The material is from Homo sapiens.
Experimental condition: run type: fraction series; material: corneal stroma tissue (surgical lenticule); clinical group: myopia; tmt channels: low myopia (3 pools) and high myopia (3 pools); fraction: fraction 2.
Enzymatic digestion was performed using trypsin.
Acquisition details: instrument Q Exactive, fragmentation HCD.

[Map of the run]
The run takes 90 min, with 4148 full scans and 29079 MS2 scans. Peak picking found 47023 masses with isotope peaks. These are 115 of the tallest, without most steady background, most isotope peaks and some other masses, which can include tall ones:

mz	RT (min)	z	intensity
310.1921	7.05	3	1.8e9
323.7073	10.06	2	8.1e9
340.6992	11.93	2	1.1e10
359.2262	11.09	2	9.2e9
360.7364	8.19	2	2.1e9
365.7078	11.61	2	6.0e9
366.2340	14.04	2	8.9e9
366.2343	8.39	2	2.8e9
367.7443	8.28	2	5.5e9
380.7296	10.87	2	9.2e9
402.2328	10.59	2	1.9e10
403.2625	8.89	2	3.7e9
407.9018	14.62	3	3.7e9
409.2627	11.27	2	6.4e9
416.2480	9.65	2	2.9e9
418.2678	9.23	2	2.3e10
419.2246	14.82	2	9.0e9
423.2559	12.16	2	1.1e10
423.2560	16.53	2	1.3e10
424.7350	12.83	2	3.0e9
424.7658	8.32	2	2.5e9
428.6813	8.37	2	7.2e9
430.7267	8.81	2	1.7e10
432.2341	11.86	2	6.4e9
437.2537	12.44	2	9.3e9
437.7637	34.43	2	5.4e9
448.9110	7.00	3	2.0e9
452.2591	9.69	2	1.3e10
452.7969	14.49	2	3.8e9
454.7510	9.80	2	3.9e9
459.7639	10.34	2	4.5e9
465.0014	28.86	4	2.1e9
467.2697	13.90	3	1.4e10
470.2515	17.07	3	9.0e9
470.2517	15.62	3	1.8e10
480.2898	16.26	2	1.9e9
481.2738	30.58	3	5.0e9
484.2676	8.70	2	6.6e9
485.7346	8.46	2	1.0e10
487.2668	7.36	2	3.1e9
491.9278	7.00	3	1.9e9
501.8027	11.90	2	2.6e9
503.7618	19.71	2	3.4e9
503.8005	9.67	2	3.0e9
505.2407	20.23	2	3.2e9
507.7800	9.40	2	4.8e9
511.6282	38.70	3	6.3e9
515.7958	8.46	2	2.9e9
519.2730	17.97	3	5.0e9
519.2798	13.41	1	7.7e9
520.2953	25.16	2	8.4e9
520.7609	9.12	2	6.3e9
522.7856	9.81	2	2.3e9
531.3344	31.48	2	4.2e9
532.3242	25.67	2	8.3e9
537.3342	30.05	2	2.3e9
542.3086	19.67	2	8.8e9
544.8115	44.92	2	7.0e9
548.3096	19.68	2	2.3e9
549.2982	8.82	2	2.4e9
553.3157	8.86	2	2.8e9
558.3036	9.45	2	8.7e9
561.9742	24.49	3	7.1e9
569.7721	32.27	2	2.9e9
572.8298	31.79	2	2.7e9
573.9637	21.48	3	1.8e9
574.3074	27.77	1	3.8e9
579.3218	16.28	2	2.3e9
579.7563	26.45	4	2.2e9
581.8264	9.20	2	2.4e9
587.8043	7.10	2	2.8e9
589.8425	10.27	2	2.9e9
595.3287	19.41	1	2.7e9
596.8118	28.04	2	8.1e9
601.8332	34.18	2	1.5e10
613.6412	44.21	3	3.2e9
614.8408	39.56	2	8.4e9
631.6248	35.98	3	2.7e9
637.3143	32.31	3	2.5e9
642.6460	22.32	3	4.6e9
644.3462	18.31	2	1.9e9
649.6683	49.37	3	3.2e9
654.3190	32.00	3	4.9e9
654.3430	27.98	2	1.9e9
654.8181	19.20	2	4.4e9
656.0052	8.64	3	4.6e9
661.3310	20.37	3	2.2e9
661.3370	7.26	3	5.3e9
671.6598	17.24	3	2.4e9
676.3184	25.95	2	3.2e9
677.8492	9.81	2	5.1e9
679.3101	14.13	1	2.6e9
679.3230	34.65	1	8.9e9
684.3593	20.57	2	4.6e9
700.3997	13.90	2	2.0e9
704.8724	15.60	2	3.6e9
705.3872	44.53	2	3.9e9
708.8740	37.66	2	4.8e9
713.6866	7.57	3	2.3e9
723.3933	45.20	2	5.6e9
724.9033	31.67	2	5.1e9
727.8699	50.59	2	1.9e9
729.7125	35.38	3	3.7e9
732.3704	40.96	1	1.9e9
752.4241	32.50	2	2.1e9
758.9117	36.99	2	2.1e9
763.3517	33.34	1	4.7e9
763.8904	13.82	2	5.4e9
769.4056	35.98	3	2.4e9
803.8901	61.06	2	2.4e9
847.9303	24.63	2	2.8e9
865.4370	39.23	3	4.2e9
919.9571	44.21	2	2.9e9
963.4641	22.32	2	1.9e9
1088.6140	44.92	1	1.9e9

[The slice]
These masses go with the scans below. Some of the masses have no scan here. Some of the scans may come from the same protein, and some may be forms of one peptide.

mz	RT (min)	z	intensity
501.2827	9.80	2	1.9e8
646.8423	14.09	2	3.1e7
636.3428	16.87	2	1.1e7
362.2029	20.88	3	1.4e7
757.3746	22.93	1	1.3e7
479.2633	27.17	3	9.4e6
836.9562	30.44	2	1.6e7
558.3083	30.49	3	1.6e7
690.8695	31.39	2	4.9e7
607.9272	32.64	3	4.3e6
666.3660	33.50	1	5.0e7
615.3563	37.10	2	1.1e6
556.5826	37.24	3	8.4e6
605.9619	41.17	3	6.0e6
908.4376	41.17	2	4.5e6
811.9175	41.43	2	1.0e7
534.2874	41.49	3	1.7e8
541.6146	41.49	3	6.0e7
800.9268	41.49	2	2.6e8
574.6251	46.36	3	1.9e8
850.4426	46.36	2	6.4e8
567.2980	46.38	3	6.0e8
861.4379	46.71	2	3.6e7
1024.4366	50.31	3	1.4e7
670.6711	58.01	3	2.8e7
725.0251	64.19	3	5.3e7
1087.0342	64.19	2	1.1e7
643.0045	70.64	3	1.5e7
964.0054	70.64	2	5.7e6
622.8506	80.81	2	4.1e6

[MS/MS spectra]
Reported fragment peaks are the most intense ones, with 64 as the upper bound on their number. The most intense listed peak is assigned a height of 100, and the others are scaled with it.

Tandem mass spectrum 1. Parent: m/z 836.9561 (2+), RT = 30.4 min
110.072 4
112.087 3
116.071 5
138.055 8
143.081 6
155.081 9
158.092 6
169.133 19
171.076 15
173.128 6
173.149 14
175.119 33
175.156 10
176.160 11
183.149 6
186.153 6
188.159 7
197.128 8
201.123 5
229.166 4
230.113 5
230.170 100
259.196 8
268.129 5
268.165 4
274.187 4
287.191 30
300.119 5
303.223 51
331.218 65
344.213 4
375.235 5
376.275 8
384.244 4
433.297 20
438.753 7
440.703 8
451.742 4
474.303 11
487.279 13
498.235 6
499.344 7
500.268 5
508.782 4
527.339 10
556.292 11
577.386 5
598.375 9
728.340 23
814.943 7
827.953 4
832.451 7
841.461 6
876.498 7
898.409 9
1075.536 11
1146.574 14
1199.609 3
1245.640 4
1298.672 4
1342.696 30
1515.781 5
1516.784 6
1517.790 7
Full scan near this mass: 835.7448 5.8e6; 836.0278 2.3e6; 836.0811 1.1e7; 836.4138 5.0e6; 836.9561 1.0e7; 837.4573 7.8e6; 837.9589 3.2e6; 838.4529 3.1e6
Best hit: (+229.16)-TPVAGGETQEVTVR, probability 99%
Protein: Collagen alpha-1(XII) chain (COL12A1, Q99715)
Ions assigned: immonium R-17 112.087 | y1-17 158.092 | y1 175.119 | intact tag 230.170 | internal PVA 268.165 | y2 274.187 | a1 303.223 | b1 331.218 | y3 375.235 | y4 474.303 | a3 499.344 | b3 527.339 | b4 598.375 | parent-18^2 827.953 | y7 832.451 | b7 841.461 | y10 1075.536 | y11 1146.574 | b10 1199.609 | y12 1245.640 | b11 1298.672 | y13 1342.696

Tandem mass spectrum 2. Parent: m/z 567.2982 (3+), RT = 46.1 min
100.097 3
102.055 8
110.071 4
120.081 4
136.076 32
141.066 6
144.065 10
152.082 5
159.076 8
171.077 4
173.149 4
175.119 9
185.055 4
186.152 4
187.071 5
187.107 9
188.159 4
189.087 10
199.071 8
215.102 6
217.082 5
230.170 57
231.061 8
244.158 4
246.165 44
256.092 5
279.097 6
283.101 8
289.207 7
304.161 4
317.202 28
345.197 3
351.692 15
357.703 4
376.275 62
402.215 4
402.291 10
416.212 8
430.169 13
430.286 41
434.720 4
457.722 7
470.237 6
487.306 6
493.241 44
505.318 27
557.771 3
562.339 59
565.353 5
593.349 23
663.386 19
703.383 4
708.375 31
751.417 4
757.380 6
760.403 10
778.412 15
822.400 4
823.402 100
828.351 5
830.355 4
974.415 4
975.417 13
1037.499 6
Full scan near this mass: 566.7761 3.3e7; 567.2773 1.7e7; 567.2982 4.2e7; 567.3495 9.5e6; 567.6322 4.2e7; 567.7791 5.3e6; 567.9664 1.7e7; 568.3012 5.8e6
Best hit: (+229.16)-SLYDDVDTGEK(+229.16), probability 99%
Protein: Collagen alpha-1(XII) chain (COL12A1, Q99715)
Ions assigned: immonium E 102.055 | immonium Y 136.076 | internal TG-18 141.066 | internal TG 159.076 | internal GE 187.071 | internal DV-28 187.107 | internal DT-28 189.087 | internal DT-18 199.071 | internal DV 215.102 | internal DT 217.082 | intact tag 230.170 | internal DD 231.061 | y2-18^2 244.158 | internal YD 279.097 | a1 289.207 | b1 317.202 | y1 376.275 | a2 402.291 | b2 430.286 | y2-18 487.306 | y2 505.318 | y3 562.339 | a3 565.353 | b3 593.349 | y4 663.386 | b4 708.375 | y5-18 760.403 | y5 778.412 | b5 823.402 | b7 1037.499

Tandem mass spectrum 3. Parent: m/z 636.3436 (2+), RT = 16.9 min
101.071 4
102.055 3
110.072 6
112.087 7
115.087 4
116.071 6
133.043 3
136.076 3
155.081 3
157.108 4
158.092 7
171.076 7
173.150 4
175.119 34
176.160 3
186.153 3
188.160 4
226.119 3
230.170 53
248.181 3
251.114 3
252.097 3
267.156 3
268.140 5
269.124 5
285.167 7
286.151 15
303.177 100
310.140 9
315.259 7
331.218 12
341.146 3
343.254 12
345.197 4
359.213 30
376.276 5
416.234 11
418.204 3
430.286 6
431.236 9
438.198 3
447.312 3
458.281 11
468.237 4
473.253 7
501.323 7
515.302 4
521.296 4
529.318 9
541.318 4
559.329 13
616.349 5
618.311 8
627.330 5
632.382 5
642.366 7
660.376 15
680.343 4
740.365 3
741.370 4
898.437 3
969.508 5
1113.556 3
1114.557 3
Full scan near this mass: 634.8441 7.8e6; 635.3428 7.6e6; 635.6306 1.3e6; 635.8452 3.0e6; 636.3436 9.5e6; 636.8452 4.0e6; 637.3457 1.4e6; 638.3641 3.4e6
Best hit: (+229.16)-EVTTPPN(+0.98)QR, probability 99%
Protein: Collagen alpha-1(XII) chain (COL12A1, Q99715)
Ions assigned: immonium Q 101.071 | immonium E 102.055 | immonium R-17 112.087 | y1-18 157.108 | y1-17 158.092 | y1 175.119 | intact tag 230.170 | y2-18 285.167 | y2-17 286.151 | y2 303.177 | internal PPN(+0.98) 310.140 | a1 331.218 | internal PN(+0.98)Q 341.146 | b1 359.213 | y3 418.204 | a2 430.286 | internal PPN(+0.98)Q 438.198 | b2 458.281 | b3-18 541.318 | b3 559.329 | a4 632.382 | b4-18 642.366 | b4 660.376 | b7 969.508

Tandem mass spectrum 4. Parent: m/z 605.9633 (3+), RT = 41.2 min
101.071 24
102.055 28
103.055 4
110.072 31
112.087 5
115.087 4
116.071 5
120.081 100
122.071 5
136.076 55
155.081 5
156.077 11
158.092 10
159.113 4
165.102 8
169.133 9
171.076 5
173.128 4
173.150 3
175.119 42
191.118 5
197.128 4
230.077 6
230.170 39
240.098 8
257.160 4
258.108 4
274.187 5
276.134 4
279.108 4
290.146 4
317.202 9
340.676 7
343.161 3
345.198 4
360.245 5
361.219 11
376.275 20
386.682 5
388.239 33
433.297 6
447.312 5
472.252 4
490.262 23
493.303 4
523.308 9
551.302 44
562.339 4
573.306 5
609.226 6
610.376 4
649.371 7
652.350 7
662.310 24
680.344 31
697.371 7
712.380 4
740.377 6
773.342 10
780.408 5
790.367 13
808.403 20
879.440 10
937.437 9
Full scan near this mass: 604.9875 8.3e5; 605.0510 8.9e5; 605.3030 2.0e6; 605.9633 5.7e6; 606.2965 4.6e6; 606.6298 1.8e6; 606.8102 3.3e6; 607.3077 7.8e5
Best hit: (+229.16)-SAYEQAFQGDESVR, probability 99%
Protein: Prolow-density lipoprotein receptor-related protein 1 (LRP1, Q07954)
Ions assigned: immonium Q 101.071 | immonium E 102.055 | immonium R-17 112.087 | immonium F 120.081 | immonium Y 136.076 | y1-17 158.092 | y1 175.119 | intact tag 230.170 | internal EQ-18 240.098 | y2-17 257.160 | internal EQ 258.108 | y2 274.187 | internal FQ 276.134 | b1 317.202 | a2 360.245 | y3 361.219 | y7-18^2 386.682 | b2 388.239 | y4-18 472.252 | y4 490.262 | a3 523.308 | b3 551.302 | a4 652.350 | y6 662.310 | b4 680.344 | y7-17 773.342 | a5 780.408 | y7 790.367 | b5 808.403 | b6 879.440 | y8 937.437

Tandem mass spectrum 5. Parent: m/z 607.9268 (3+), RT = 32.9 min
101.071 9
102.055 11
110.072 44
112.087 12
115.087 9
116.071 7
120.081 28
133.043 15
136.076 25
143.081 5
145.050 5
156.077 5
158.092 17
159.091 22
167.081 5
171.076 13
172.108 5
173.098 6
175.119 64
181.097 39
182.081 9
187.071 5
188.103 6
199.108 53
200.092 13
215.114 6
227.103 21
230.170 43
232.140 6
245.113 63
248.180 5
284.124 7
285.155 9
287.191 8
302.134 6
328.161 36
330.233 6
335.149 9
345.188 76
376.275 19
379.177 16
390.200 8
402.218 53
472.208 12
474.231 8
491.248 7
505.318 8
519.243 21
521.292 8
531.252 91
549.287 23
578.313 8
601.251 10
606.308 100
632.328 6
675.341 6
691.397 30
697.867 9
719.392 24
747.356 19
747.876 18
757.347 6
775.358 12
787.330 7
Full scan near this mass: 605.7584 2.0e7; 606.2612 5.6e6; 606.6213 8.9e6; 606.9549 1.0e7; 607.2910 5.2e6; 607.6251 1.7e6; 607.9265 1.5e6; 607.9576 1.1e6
Best hit: (+229.16)-C(+57.02)ELDQC(+57.02)WEHC(+57.02)R, probability 99%
Protein: Prolow-density lipoprotein receptor-related protein 1 (LRP1, Q07954)
Ions assigned: immonium Q 101.071 | immonium E 102.055 | immonium H 110.072 | immonium R-17 112.087 | immonium C(cam) 133.043 | y1-17 158.092 | immonium W 159.091 | y1 175.119 | intact tag 230.170 | y2 335.149 | b1 390.200 | y3 472.208 | a2 491.248 | b2 519.243 | y4 601.251 | b3 632.328 | b4 747.356 | y5 787.330

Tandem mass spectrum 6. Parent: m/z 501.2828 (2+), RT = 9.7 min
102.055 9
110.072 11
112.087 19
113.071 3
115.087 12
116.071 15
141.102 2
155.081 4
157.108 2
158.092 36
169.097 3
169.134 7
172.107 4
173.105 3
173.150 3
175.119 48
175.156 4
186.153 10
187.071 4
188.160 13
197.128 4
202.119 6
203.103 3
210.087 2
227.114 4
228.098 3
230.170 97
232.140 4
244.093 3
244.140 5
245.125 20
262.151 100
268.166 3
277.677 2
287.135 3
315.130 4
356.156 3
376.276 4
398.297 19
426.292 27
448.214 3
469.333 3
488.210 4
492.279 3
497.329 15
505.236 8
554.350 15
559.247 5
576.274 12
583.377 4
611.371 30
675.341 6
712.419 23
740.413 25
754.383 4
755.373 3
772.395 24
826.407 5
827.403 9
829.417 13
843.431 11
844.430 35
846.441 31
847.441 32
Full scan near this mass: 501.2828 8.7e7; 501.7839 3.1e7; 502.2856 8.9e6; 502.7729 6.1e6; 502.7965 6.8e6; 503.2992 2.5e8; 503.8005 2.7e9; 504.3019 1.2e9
Best hit: (+229.16)-PVAGGESR, probability 99%
Protein: Collagen alpha-1(XII) chain (COL12A1, Q99715)
Ions assigned: immonium E 102.055 | immonium R-17 112.087 | y1-18 157.108 | y1-17 158.092 | y1 175.119 | internal GE 187.071 | intact tag 230.170 | internal GGE 244.093 | y2-18 244.140 | y2-17 245.125 | y2 262.151 | internal AGGE 315.130 | a2 398.297 | b2 426.292 | y4 448.214 | a3 469.333 | y5-17 488.210 | parent-18^2 492.279 | b3 497.329 | y5 505.236 | b4 554.350 | y6-17 559.247 | y6 576.274 | a5 583.377 | b5 611.371 | y7 675.341 | a6 712.419 | b6 740.413

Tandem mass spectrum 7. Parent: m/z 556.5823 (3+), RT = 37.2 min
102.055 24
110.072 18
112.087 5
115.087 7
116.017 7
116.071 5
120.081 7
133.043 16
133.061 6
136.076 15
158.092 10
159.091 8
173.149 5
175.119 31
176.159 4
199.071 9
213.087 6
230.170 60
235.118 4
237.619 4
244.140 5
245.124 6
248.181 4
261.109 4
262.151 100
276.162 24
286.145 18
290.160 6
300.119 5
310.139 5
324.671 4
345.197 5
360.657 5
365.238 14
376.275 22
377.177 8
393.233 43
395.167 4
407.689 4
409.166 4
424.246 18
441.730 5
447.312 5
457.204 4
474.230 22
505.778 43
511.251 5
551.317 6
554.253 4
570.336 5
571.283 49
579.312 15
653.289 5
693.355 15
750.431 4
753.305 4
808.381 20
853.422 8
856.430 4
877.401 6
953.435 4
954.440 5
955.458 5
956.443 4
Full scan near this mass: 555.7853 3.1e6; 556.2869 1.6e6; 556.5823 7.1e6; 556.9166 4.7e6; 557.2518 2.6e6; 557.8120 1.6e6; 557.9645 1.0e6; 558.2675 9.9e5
Best hit: (+229.16)-YWNDC(+57.02)EPPDSR, probability 99%
Protein: Histidine-rich glycoprotein (HRG, P04196)
Ions assigned: immonium E 102.055 | immonium R-17 112.087 | immonium C(cam) 133.043 | immonium Y 136.076 | y1-17 158.092 | immonium W 159.091 | y1 175.119 | internal PD 213.087 | intact tag 230.170 | y4^2 237.619 | y2-18 244.140 | y2-17 245.124 | y2 262.151 | y5^2 286.145 | internal PDS 300.119 | internal PPD 310.139 | a1 365.238 | y3 377.177 | b1 393.233 | y4-17 457.204 | y4 474.230 | a2 551.317 | y5-17 554.253 | y5 571.283 | b2 579.312 | b3 693.355 | b4 808.381

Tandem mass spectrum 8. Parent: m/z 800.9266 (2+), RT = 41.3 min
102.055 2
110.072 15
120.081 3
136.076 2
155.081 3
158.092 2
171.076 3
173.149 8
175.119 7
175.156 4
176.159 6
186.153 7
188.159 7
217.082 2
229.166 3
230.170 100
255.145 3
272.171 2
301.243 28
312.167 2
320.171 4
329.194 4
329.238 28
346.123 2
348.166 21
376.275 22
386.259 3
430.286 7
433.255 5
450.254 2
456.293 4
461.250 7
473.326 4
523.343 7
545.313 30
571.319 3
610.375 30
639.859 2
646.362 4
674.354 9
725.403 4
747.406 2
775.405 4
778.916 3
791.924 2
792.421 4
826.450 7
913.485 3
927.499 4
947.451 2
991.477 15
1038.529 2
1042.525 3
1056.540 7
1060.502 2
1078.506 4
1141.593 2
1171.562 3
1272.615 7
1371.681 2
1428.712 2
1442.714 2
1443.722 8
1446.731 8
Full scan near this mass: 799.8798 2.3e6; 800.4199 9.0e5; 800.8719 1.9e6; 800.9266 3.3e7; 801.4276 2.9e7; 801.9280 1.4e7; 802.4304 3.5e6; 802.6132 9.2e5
Best hit: (+229.16)-VTDETTDSFK(+229.16), probability 99%
Protein: Collagen alpha-1(XII) chain (COL12A1, Q99715)
Ions assigned: immonium E 102.055 | immonium F 120.081 | internal TD 217.082 | intact tag 230.170 | a1 301.243 | b1 329.238 | internal TDE 346.123 | y1 376.275 | b2 430.286 | y2 523.343 | b3 545.313 | y3 610.375 | a4 646.362 | b4 674.354 | y4 725.403 | a5 747.406 | b5 775.405 | parent-18^2 791.924 | parent-18^2 M+1 792.421 | y5 826.450 | y6 927.499 | b7 991.477 | y7-18 1038.529 | y7 1056.540 | b8-18 1060.502 | b8 1078.506 | y8 1171.562 | y9 1272.615

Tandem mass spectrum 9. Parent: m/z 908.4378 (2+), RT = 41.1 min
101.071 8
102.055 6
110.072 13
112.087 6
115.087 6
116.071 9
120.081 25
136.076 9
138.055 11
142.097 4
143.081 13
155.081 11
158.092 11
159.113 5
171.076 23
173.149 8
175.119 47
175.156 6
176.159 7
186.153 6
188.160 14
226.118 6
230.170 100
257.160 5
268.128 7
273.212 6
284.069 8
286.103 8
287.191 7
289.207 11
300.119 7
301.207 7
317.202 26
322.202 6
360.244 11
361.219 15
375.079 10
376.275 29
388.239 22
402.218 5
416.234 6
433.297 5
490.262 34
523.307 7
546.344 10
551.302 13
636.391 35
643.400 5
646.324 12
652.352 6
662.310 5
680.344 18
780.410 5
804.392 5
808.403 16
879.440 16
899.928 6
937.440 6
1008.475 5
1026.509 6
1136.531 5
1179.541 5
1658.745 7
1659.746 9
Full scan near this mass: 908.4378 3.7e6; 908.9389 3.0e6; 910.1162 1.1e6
Same neutral mass as scan 4, at another charge and at about the same time. The peaks in common include scan 4's b4, b5, b6, y1, y3, y4, y6 and y8.
Best hit: (+229.16)-SAYEQAFQGDESVR, probability 99%
Protein: Prolow-density lipoprotein receptor-related protein 1 (LRP1, Q07954)
Ions assigned: immonium Q 101.071 | immonium E 102.055 | immonium R-17 112.087 | immonium F 120.081 | immonium Y 136.076 | y1-17 158.092 | y1 175.119 | intact tag 230.170 | y2-17 257.160 | a1 289.207 | b1 317.202 | a2 360.244 | y3 361.219 | b2 388.239 | y4 490.262 | a3 523.307 | b3 551.302 | a4 652.352 | y6 662.310 | b4 680.344 | a5 780.410 | b5 808.403 | b6 879.440 | parent-17^2 899.928 | y8 937.440 | y9 1008.475 | b7 1026.509 | y10 1136.531

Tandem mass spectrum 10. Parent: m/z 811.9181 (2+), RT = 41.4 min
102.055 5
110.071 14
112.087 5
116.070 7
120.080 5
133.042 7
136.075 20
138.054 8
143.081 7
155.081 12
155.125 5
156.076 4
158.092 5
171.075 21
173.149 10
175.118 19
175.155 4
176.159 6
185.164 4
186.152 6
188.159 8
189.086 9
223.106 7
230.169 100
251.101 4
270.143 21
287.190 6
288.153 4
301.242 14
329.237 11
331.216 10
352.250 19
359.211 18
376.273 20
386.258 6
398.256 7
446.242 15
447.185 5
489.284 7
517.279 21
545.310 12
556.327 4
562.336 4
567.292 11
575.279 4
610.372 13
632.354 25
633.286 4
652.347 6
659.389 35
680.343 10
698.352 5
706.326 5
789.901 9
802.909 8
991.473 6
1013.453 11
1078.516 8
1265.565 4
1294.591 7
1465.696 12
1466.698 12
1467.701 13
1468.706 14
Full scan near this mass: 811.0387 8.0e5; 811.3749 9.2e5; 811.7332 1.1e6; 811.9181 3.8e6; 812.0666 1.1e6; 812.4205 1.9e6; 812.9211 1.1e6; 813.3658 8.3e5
Best hit: (+229.16)-VTDETTDSFK(+229.16) plus a sodium ion in place of a proton (+21.982 Da), site not determined, probability 40%; or something else, probability 60%
Protein: Collagen alpha-1(XII) chain (COL12A1, Q99715), if the peptide is right
Ions assigned: immonium E 102.055 | immonium F 120.080 | intact tag 230.169 | a1 301.242 | b1 329.237 | y1 376.273 | b3 545.310 | y3 610.372 | parent-18^2 802.909 | b7 1013.453 | y7 1078.516 | y9 1294.591

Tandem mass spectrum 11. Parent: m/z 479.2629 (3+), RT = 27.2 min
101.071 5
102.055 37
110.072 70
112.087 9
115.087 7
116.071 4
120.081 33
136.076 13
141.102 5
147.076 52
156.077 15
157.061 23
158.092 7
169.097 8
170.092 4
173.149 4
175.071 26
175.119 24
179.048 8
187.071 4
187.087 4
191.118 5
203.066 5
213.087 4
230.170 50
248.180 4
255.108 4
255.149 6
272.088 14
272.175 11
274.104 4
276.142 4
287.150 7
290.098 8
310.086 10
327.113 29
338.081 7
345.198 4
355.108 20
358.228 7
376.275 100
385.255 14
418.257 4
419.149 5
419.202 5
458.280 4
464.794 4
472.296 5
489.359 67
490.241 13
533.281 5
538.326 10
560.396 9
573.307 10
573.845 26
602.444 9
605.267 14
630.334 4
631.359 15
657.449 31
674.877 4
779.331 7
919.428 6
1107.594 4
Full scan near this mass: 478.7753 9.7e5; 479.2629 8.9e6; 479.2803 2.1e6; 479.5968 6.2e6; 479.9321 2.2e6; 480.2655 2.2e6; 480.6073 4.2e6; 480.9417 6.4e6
Best hit: SSDAFRDPAIK(+229.16), probability 99%
Protein: Collagen alpha-1(XII) chain (COL12A1, Q99715)
Ions assigned: immonium R-17 112.087 | immonium F 120.081 | internal PA-28 141.102 | a2 147.076 | b2-18 157.061 | internal PA 169.097 | b2 175.071 | internal DA 187.071 | internal SD 203.066 | internal DP 213.087 | intact tag 230.170 | b3-18 272.088 | internal SDA 274.104 | b3 290.098 | y1 376.275 | internal FRD 419.202 | y6^2 464.794 | y2 489.359 | internal DAFR 490.241 | y7^2 538.326 | y3 560.396 | y8^2 573.845 | y9^2 631.359 | y4 657.449 | y10^2 674.877 | b7 779.331

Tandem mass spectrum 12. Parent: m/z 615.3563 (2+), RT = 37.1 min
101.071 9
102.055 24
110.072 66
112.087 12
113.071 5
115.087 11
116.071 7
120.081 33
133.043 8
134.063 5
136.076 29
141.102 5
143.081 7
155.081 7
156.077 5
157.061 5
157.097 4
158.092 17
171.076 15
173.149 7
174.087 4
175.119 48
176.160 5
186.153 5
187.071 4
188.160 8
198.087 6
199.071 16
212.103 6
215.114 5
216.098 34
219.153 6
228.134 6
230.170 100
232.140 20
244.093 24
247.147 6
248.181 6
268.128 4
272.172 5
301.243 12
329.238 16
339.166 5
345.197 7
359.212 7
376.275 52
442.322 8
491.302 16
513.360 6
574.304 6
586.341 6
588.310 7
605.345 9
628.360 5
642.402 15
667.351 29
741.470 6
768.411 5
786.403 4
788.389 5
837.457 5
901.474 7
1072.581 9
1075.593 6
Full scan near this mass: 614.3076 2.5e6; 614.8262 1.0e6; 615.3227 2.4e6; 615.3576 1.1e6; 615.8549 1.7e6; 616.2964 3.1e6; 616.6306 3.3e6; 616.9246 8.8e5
Best hit: (+229.16)-VLAEVQEGR, probability 99%
Protein: Retinoic acid receptor responder protein 1 (RARRES1, P49788)
Ions assigned: immonium Q 101.071 | immonium E 102.055 | immonium R-17 112.087 | y1-17 158.092 | y1 175.119 | y2-17 215.114 | intact tag 230.170 | y2 232.140 | a1 301.243 | b1 329.238 | b2 442.322 | b3 513.360 | y5 588.310 | b4 642.402 | b5 741.470 | y7 788.389 | y8 901.474

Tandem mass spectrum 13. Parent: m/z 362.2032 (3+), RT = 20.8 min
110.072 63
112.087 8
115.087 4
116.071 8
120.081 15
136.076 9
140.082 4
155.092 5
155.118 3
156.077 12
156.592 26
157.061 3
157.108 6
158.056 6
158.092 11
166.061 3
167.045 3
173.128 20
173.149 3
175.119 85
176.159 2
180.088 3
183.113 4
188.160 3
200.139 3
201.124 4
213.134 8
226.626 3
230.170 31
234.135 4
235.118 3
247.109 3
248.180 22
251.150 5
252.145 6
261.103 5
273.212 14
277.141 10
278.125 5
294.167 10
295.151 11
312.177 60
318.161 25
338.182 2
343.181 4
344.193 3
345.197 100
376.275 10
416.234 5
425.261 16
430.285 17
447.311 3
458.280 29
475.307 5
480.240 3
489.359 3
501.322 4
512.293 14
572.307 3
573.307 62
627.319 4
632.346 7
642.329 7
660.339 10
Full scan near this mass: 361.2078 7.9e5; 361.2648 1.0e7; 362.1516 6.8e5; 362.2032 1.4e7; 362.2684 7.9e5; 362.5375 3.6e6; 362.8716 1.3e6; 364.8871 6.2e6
Best hit: (+229.16)-DLDSLHR, probability 99%
Protein: Thioredoxin domain-containing protein 5 (TXNDC5, Q8NBS9)
Ions assigned: immonium H 110.072 | immonium R-17 112.087 | y2^2 156.592 | y1-18 157.108 | y1-17 158.092 | internal SL-28 173.128 | y1 175.119 | internal SL-18 183.113 | internal SL 201.124 | y3^2 213.134 | intact tag 230.170 | internal LH 251.150 | y2-18 294.167 | y2-17 295.151 | y2 312.177 | internal SLH 338.182 | b1 345.197 | y3 425.261 | a2 430.285 | b2 458.280 | y4 512.293 | b3 573.307 | y5 627.319 | a4 632.346 | b4-18 642.329 | b4 660.339

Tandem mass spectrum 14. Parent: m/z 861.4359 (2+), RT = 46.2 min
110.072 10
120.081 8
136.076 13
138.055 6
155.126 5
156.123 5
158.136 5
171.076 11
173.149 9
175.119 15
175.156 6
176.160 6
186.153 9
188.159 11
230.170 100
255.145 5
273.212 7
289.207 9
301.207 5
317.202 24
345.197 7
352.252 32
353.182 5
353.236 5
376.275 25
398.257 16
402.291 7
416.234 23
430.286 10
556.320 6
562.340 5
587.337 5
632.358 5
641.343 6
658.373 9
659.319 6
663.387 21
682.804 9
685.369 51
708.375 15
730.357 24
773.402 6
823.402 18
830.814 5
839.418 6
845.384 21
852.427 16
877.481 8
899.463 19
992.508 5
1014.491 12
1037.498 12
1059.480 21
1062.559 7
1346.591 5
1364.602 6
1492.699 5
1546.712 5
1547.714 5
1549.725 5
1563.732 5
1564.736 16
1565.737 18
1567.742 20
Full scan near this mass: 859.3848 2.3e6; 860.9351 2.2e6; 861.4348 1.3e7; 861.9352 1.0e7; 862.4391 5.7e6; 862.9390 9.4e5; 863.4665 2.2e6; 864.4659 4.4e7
Compared with scan 2, the neutral mass is about 21.98 Da heavier. Recurring here: scan 2's b1, b2, b4, b5, y1, y3 and y4. Moved by the same mass: scan 2's b7 to 1059.480.
Best hit: (+229.16)-SLYDDVDTGEK(+229.16), carrying a sodium ion in place of a proton (+21.982 Da) at an undetermined site, probability 90%
Protein: Collagen alpha-1(XII) chain (COL12A1, Q99715)
Ions assigned: immonium Y 136.076 | intact tag 230.170 | a1 289.207 | b1 317.202 | y1 376.275 | a2 402.291 | b2 430.286 | y3 562.340 | y4 663.387 | b4 708.375 | b5 823.402 | parent-18^2 852.427 | y6 899.463 | y7 1014.491 | b7 1059.480 | b10 1346.591

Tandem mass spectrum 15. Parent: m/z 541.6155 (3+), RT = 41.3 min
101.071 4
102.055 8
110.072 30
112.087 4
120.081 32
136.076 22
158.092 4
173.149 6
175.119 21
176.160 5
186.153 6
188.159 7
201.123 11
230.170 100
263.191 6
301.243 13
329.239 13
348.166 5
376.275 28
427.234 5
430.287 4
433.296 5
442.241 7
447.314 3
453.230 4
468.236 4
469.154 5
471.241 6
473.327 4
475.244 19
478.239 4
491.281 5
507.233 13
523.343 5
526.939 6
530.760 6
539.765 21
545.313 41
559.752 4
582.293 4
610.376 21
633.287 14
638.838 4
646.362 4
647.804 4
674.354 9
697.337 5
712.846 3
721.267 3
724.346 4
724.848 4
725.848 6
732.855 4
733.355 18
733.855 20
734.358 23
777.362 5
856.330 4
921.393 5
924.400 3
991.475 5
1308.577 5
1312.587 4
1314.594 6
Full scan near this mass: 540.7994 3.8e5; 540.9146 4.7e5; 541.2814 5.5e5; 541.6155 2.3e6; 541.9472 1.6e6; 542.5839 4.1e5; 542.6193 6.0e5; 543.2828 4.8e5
Relative to scan 8, the neutral mass is about 21.99 Da heavier. The peaks in common include scan 8's b1, b2, b3, b4, y1, y2 and y3.
Best hit: (+229.16)-VTDETTDSFK(+229.16) with a sodium ion in place of a proton (+21.982 Da); the site is not settled, probability 90%
Protein: Collagen alpha-1(XII) chain (COL12A1, Q99715)
Ions assigned: immonium E 102.055 | immonium F 120.081 | intact tag 230.170 | a1 301.243 | b1 329.239 | y1 376.275 | b2 430.287 | internal ETTD(+21.98) 469.154 | y6^2 475.244 | y2 523.343 | y7-18^2 530.760 | y7^2 539.765 | b3 545.313 | y3 610.376 | a4 646.362 | y9^2 647.804 | b4 674.354

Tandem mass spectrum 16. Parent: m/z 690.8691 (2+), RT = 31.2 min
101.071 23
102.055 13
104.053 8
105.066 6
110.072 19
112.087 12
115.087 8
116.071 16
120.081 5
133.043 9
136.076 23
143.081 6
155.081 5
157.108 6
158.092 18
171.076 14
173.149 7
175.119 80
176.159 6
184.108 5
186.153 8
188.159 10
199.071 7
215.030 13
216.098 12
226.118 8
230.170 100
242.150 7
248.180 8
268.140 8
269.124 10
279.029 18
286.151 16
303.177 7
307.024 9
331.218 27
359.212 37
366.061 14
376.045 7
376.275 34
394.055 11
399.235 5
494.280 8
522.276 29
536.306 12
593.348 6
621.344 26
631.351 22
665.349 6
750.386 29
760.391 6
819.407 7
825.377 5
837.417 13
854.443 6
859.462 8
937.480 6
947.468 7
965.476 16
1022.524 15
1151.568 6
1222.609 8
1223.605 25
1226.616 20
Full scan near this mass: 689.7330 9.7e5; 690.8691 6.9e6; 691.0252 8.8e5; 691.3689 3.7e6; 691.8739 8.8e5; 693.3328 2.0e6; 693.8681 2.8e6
Best hit: (+229.16)-EYVESQLQR, probability 99%
Protein: Thioredoxin domain-containing protein 5 (TXNDC5, Q8NBS9)
Ions assigned: immonium Q 101.071 | immonium E 102.055 | immonium R-17 112.087 | immonium Y 136.076 | y1-18 157.108 | y1-17 158.092 | y1 175.119 | internal SQ 216.098 | intact tag 230.170 | internal QL 242.150 | y2-17 286.151 | y2 303.177 | a1 331.218 | b1 359.212 | y3-17 399.235 | a2 494.280 | b2 522.276 | a3 593.348 | b3 621.344 | y5 631.351 | b4 750.386 | y6 760.391 | b5-18 819.407 | b5 837.417 | y7 859.462 | a6 937.480 | b6-18 947.468 | b6 965.476 | y8 1022.524

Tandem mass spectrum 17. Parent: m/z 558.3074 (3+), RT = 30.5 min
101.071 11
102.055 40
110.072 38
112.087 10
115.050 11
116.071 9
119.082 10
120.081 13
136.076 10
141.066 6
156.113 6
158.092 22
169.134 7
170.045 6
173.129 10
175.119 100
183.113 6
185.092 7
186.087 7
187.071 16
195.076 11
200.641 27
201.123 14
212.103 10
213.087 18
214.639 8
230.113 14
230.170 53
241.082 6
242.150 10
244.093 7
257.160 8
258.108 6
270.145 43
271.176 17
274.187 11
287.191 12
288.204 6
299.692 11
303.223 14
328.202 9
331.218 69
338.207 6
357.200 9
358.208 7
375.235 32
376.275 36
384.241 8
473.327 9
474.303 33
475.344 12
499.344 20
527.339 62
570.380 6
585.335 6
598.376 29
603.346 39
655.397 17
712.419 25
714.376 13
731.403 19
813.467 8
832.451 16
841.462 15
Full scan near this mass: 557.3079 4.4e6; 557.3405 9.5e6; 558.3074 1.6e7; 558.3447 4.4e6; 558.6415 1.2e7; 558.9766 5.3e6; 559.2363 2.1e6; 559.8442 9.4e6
The same neutral mass as scan 1, at another charge and at about the same time. The peaks in common include scan 1's b3, b4, b7, y1, y2, y3, y4 and y7.
Best hit: (+229.16)-TPVAGGETQEVTVR, probability 99%
Protein: Collagen alpha-1(XII) chain (COL12A1, Q99715)
Ions assigned: immonium Q 101.071 | immonium E 102.055 | immonium R-17 112.087 | internal GG 115.050 | y1-17 158.092 | internal VT-28 173.129 | y1 175.119 | internal VT-18 183.113 | internal AGG 186.087 | internal GE 187.071 | internal VT 201.123 | internal TQ-18 212.103 | internal TQ 230.113 | intact tag 230.170 | internal GGE 244.093 | y2-17 257.160 | internal QE 258.108 | y2 274.187 | a1 303.223 | b1 331.218 | y6-18^2 357.200 | y3-17 358.208 | y3 375.235 | y4 474.303 | a3 499.344 | b3 527.339 | a4 570.380 | y5-18 585.335 | b4 598.376 | y5 603.346 | b5 655.397 | b6 712.419 | y6-17 714.376 | y6 731.403 | a7 813.467 | y7 832.451 | b7 841.462

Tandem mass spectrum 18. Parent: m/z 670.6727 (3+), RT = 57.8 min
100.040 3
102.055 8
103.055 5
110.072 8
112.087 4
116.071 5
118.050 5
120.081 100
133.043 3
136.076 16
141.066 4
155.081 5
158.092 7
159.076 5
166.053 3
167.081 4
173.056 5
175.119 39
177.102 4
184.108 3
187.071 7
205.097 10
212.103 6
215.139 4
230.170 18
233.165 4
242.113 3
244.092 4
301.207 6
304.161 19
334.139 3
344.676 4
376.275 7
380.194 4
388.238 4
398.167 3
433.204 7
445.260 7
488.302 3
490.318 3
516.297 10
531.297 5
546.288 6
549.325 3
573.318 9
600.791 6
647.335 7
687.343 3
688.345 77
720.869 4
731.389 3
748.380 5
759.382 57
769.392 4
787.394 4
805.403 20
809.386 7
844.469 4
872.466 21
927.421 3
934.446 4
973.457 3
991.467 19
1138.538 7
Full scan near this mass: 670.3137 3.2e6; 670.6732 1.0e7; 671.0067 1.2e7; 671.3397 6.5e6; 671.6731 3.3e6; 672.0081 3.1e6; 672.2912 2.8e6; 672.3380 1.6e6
Best hit: (+229.16)-ASGAGDALFGEGTTLEER, probability 99%
Protein: Collagen alpha-1(XII) chain (COL12A1, Q99715)
Ions assigned: immonium E 102.055 | immonium R-17 112.087 | immonium F 120.081 | internal GT-18 141.066 | y1-17 158.092 | internal GT 159.076 | internal GD 173.056 | y1 175.119 | internal FG-28 177.102 | internal DA 187.071 | internal FG 205.097 | internal TL 215.139 | intact tag 230.170 | internal AGD 244.092 | b1 301.207 | y2 304.161 | internal FGE 334.139 | b2 388.238 | y3 433.204 | b3 445.260 | a4 488.302 | b4 516.297 | y4 546.288 | b5 573.318 | y5 647.335 | b6 688.345 | a7 731.389 | y6 748.380 | b7 759.382 | y7-18 787.394 | y7 805.403 | a8 844.469 | b8 872.466 | y8 934.446 | y9-18 973.457 | y9 991.467 | y10 1138.538

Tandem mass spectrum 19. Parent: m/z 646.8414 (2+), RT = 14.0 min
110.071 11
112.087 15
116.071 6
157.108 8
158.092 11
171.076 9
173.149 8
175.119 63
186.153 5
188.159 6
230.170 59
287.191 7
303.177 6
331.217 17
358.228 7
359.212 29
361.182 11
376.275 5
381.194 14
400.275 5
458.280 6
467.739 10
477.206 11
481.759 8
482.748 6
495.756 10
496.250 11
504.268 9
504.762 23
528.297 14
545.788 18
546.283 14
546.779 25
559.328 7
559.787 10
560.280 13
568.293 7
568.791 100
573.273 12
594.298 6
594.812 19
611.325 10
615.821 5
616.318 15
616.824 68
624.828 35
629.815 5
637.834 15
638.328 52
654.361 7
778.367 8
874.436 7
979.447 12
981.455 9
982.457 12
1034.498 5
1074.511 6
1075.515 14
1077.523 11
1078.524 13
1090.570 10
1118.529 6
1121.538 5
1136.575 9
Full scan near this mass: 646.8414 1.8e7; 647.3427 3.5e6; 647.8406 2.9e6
Best hit: unknown

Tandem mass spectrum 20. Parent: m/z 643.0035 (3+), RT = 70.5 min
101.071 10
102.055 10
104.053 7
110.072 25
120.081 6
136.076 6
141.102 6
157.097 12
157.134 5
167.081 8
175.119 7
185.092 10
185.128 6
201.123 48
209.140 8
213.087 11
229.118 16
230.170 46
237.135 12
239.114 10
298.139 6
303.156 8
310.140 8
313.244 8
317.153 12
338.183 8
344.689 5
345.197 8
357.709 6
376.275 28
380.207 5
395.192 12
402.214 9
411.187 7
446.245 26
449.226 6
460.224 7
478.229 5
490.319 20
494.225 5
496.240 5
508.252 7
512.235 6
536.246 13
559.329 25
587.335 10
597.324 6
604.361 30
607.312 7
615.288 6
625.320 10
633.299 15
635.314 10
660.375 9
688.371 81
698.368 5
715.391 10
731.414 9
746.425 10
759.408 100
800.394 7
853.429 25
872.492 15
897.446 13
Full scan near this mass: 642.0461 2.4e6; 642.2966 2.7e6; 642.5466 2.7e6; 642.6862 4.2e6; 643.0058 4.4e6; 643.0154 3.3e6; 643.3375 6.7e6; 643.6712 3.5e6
Best hit: (+229.16)-SELEAIASPPAETHVF, probability 99%
Protein: Collagen alpha-1(XII) chain (COL12A1, Q99715)
Ions assigned: immonium E 102.055 | immonium H 110.072 | immonium F 120.081 | intact tag 230.170 | internal PAE 298.139 | internal THV 338.183 | internal PPAE 395.192 | y3 402.214 | b2 446.245 | y8^2 449.226 | internal PPAET 496.240 | internal PAETH 536.246 | b3 559.329 | internal PPAETH 633.299 | internal PAETHV 635.314 | a4 660.375 | b4 688.371 | a5 731.414 | b5 759.408 | y7 800.394 | b6 872.492 | y8 897.446

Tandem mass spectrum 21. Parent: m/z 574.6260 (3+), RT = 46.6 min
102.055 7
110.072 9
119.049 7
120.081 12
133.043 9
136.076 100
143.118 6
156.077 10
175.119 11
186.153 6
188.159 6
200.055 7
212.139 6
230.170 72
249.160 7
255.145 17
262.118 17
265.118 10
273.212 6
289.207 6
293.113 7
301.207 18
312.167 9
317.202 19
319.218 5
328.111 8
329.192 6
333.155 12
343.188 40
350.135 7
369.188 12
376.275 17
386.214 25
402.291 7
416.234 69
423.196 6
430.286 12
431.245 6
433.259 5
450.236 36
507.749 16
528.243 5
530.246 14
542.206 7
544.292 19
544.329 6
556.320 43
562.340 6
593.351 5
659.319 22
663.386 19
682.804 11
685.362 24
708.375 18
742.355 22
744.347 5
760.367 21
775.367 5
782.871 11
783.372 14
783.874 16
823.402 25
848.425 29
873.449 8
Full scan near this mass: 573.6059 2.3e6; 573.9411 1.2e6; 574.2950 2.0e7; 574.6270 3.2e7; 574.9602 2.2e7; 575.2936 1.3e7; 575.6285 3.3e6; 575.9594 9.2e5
The same neutral mass as scan 14, in a different charge state and at about the same time. The peaks in common include that scan's b1, b2, b4, b5, y1, y3 and y4.
Best hit: (+229.16)-SLYDDVDTGEK(+229.16) and a sodium ion in place of a proton (+21.982 Da), position not fixed by the fragments, probability 90%
Protein: Collagen alpha-1(XII) chain (COL12A1, Q99715)
Ions assigned: immonium E 102.055 | immonium Y 136.076 | intact tag 230.170 | a1 289.207 | b1 317.202 | y1 376.275 | a2 402.291 | b2 430.286 | y6^2 450.236 | y7^2 507.749 | y3-18 544.329 | y3 562.340 | b3 593.351 | y4 663.386 | b4 708.375 | y5-17 783.372 | b5 823.402

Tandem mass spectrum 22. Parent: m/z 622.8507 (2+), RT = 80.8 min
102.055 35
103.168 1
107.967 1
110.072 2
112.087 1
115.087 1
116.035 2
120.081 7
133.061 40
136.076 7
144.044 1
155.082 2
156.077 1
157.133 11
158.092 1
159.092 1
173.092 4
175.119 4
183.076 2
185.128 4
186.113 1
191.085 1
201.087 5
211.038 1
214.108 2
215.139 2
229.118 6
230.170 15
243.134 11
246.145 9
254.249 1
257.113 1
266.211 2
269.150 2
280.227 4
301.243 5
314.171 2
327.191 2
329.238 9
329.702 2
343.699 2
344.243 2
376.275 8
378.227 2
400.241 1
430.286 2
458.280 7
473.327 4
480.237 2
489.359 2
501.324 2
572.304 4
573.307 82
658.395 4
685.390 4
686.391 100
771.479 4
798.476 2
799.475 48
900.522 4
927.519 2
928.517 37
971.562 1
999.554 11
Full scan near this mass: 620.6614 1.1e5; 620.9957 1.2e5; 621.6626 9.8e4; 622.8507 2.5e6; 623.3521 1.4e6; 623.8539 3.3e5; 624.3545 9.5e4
Best hit: (+229.16)-VEDIIEAIN, probability 99%
Protein: Collagen alpha-1(XII) chain (COL12A1, Q99715)
Ions assigned: immonium E 102.055 | y1-17 116.035 | y1 133.061 | internal AI-28 157.133 | internal EA-28 173.092 | internal EA-18 183.076 | internal AI 185.128 | internal EA 201.087 | internal IE-28 215.139 | y2-17 229.118 | intact tag 230.170 | internal IE 243.134 | y2 246.145 | a1 301.243 | internal IEA 314.171 | b1 329.238 | a2 430.286 | b2 458.280 | b3 573.307 | a4 658.395 | b4 686.391 | a5 771.479 | b5 799.475 | a6 900.522 | b6 928.517 | a7 971.562 | b7 999.554

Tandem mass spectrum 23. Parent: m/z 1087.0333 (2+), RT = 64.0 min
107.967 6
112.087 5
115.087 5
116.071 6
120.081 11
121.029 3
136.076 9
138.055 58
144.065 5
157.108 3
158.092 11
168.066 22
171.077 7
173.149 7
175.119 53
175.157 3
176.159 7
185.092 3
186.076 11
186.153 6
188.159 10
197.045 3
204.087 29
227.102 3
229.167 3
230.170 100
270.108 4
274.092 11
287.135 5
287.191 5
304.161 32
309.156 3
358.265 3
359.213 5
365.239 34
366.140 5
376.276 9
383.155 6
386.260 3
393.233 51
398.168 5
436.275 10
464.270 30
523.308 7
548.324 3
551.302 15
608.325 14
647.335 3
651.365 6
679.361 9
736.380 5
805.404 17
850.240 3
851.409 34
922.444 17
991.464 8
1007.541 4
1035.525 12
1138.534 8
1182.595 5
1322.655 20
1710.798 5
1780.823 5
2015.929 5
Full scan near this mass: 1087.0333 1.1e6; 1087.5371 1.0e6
Relative to scan 18, the neutral mass is about 163.06 Da heavier. Shared peaks include that scan's y1, y2, y5, y7, y9 and y10. Moved by the same mass: scan 18's b1 to 464.270 (b2 here), b2 to 551.302 (b3 here), b3 to 608.325 (b4 here), b4 to 679.361 (b5 here), b5 to 736.380 (b6 here).
Best hit: (+229.16)-YASGAGDALFGEGTTLEER, probability 99%
Protein: Collagen alpha-1(XII) chain (COL12A1, Q99715)
Ions assigned: immonium R-17 112.087 | immonium F 120.081 | immonium Y 136.076 | y1-18 157.108 | y1-17 158.092 | y1 175.119 | intact tag 230.170 | y2-17 287.135 | y2 304.161 | a1 365.239 | b1 393.233 | a2 436.275 | b2 464.270 | a3 523.308 | b3 551.302 | b4 608.325 | y5 647.335 | a5 651.365 | b5 679.361 | b6 736.380 | y7 805.404 | b7 851.409 | b8 922.444 | y9 991.464 | a9 1007.541 | b9 1035.525 | y10 1138.534 | b10 1182.595 | y12 1322.655 | y18 1780.823

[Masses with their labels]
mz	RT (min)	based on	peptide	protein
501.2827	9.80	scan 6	(+229.16)-PVAGGESR	COL12A1
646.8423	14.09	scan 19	no label	-
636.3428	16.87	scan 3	(+229.16)-EVTTPPN(+0.98)QR	COL12A1
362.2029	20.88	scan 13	(+229.16)-DLDSLHR	TXNDC5
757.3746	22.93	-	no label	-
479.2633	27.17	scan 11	SSDAFRDPAIK(+229.16)	COL12A1
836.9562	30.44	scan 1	(+229.16)-TPVAGGETQEVTVR	COL12A1
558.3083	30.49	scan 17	(+229.16)-TPVAGGETQEVTVR	COL12A1
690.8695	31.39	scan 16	(+229.16)-EYVESQLQR	TXNDC5
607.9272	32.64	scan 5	(+229.16)-C(+57.02)ELDQC(+57.02)WEHC(+57.02)R	LRP1
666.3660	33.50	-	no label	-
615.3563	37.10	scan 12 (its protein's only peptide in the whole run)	(+229.16)-VLAEVQEGR	RARRES1 (rests on one peptide)
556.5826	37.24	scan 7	(+229.16)-YWNDC(+57.02)EPPDSR	HRG
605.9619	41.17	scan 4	(+229.16)-SAYEQAFQGDESVR	LRP1
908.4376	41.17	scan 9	(+229.16)-SAYEQAFQGDESVR	LRP1
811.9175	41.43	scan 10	(+229.16)-VTDETTDSFK(+229.16) with a sodium ion in place of a proton (+21.982 Da); the site is not settled (only a guess)	COL12A1, if the peptide is right
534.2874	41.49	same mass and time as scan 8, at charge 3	(+229.16)-VTDETTDSFK(+229.16)	COL12A1
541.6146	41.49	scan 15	(+229.16)-VTDETTDSFK(+229.16) plus a sodium ion in place of a proton (+21.982 Da), site not determined	COL12A1
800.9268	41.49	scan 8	(+229.16)-VTDETTDSFK(+229.16)	COL12A1
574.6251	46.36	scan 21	(+229.16)-SLYDDVDTGEK(+229.16), carrying a sodium ion in place of a proton (+21.982 Da) at an undetermined site	COL12A1
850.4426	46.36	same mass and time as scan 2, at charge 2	(+229.16)-SLYDDVDTGEK(+229.16)	COL12A1
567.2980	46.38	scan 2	(+229.16)-SLYDDVDTGEK(+229.16)	COL12A1
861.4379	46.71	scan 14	(+229.16)-SLYDDVDTGEK(+229.16) with a sodium ion in place of a proton (+21.982 Da); the site is not settled	COL12A1
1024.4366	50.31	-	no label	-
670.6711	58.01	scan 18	(+229.16)-ASGAGDALFGEGTTLEER	COL12A1
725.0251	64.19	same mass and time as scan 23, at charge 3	(+229.16)-YASGAGDALFGEGTTLEER	COL12A1
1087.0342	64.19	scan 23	(+229.16)-YASGAGDALFGEGTTLEER	COL12A1
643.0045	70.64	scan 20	(+229.16)-SELEAIASPPAETHVF	COL12A1
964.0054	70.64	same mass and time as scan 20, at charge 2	(+229.16)-SELEAIASPPAETHVF	COL12A1
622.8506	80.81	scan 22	(+229.16)-VEDIIEAIN	COL12A1

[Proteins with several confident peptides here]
- Scans 1, 2, 3, 6, 8, 11, 14, 15, 17, 18, 20, 21, 22 and 23: 10 peptides of Collagen alpha-1(XII) chain (COL12A1, Q99715). These scans cover residues 500-508, 553-563, 582-597, 731-740, 759-775, 849-862, 887-905 and 941-951 of its 3063 residues. Scan 10 may belong here too.
- Scans 4, 5 and 9: 2 peptides of Prolow-density lipoprotein receptor-related protein 1 (LRP1, Q07954). These scans cover residues 3888-3901 and 4231-4241 of its 4544 residues.
- Scans 13 and 16: 2 peptides of Thioredoxin domain-containing protein 5 (TXNDC5, Q8NBS9). These scans cover residues 288-296 and 416-422 of its 432 residues.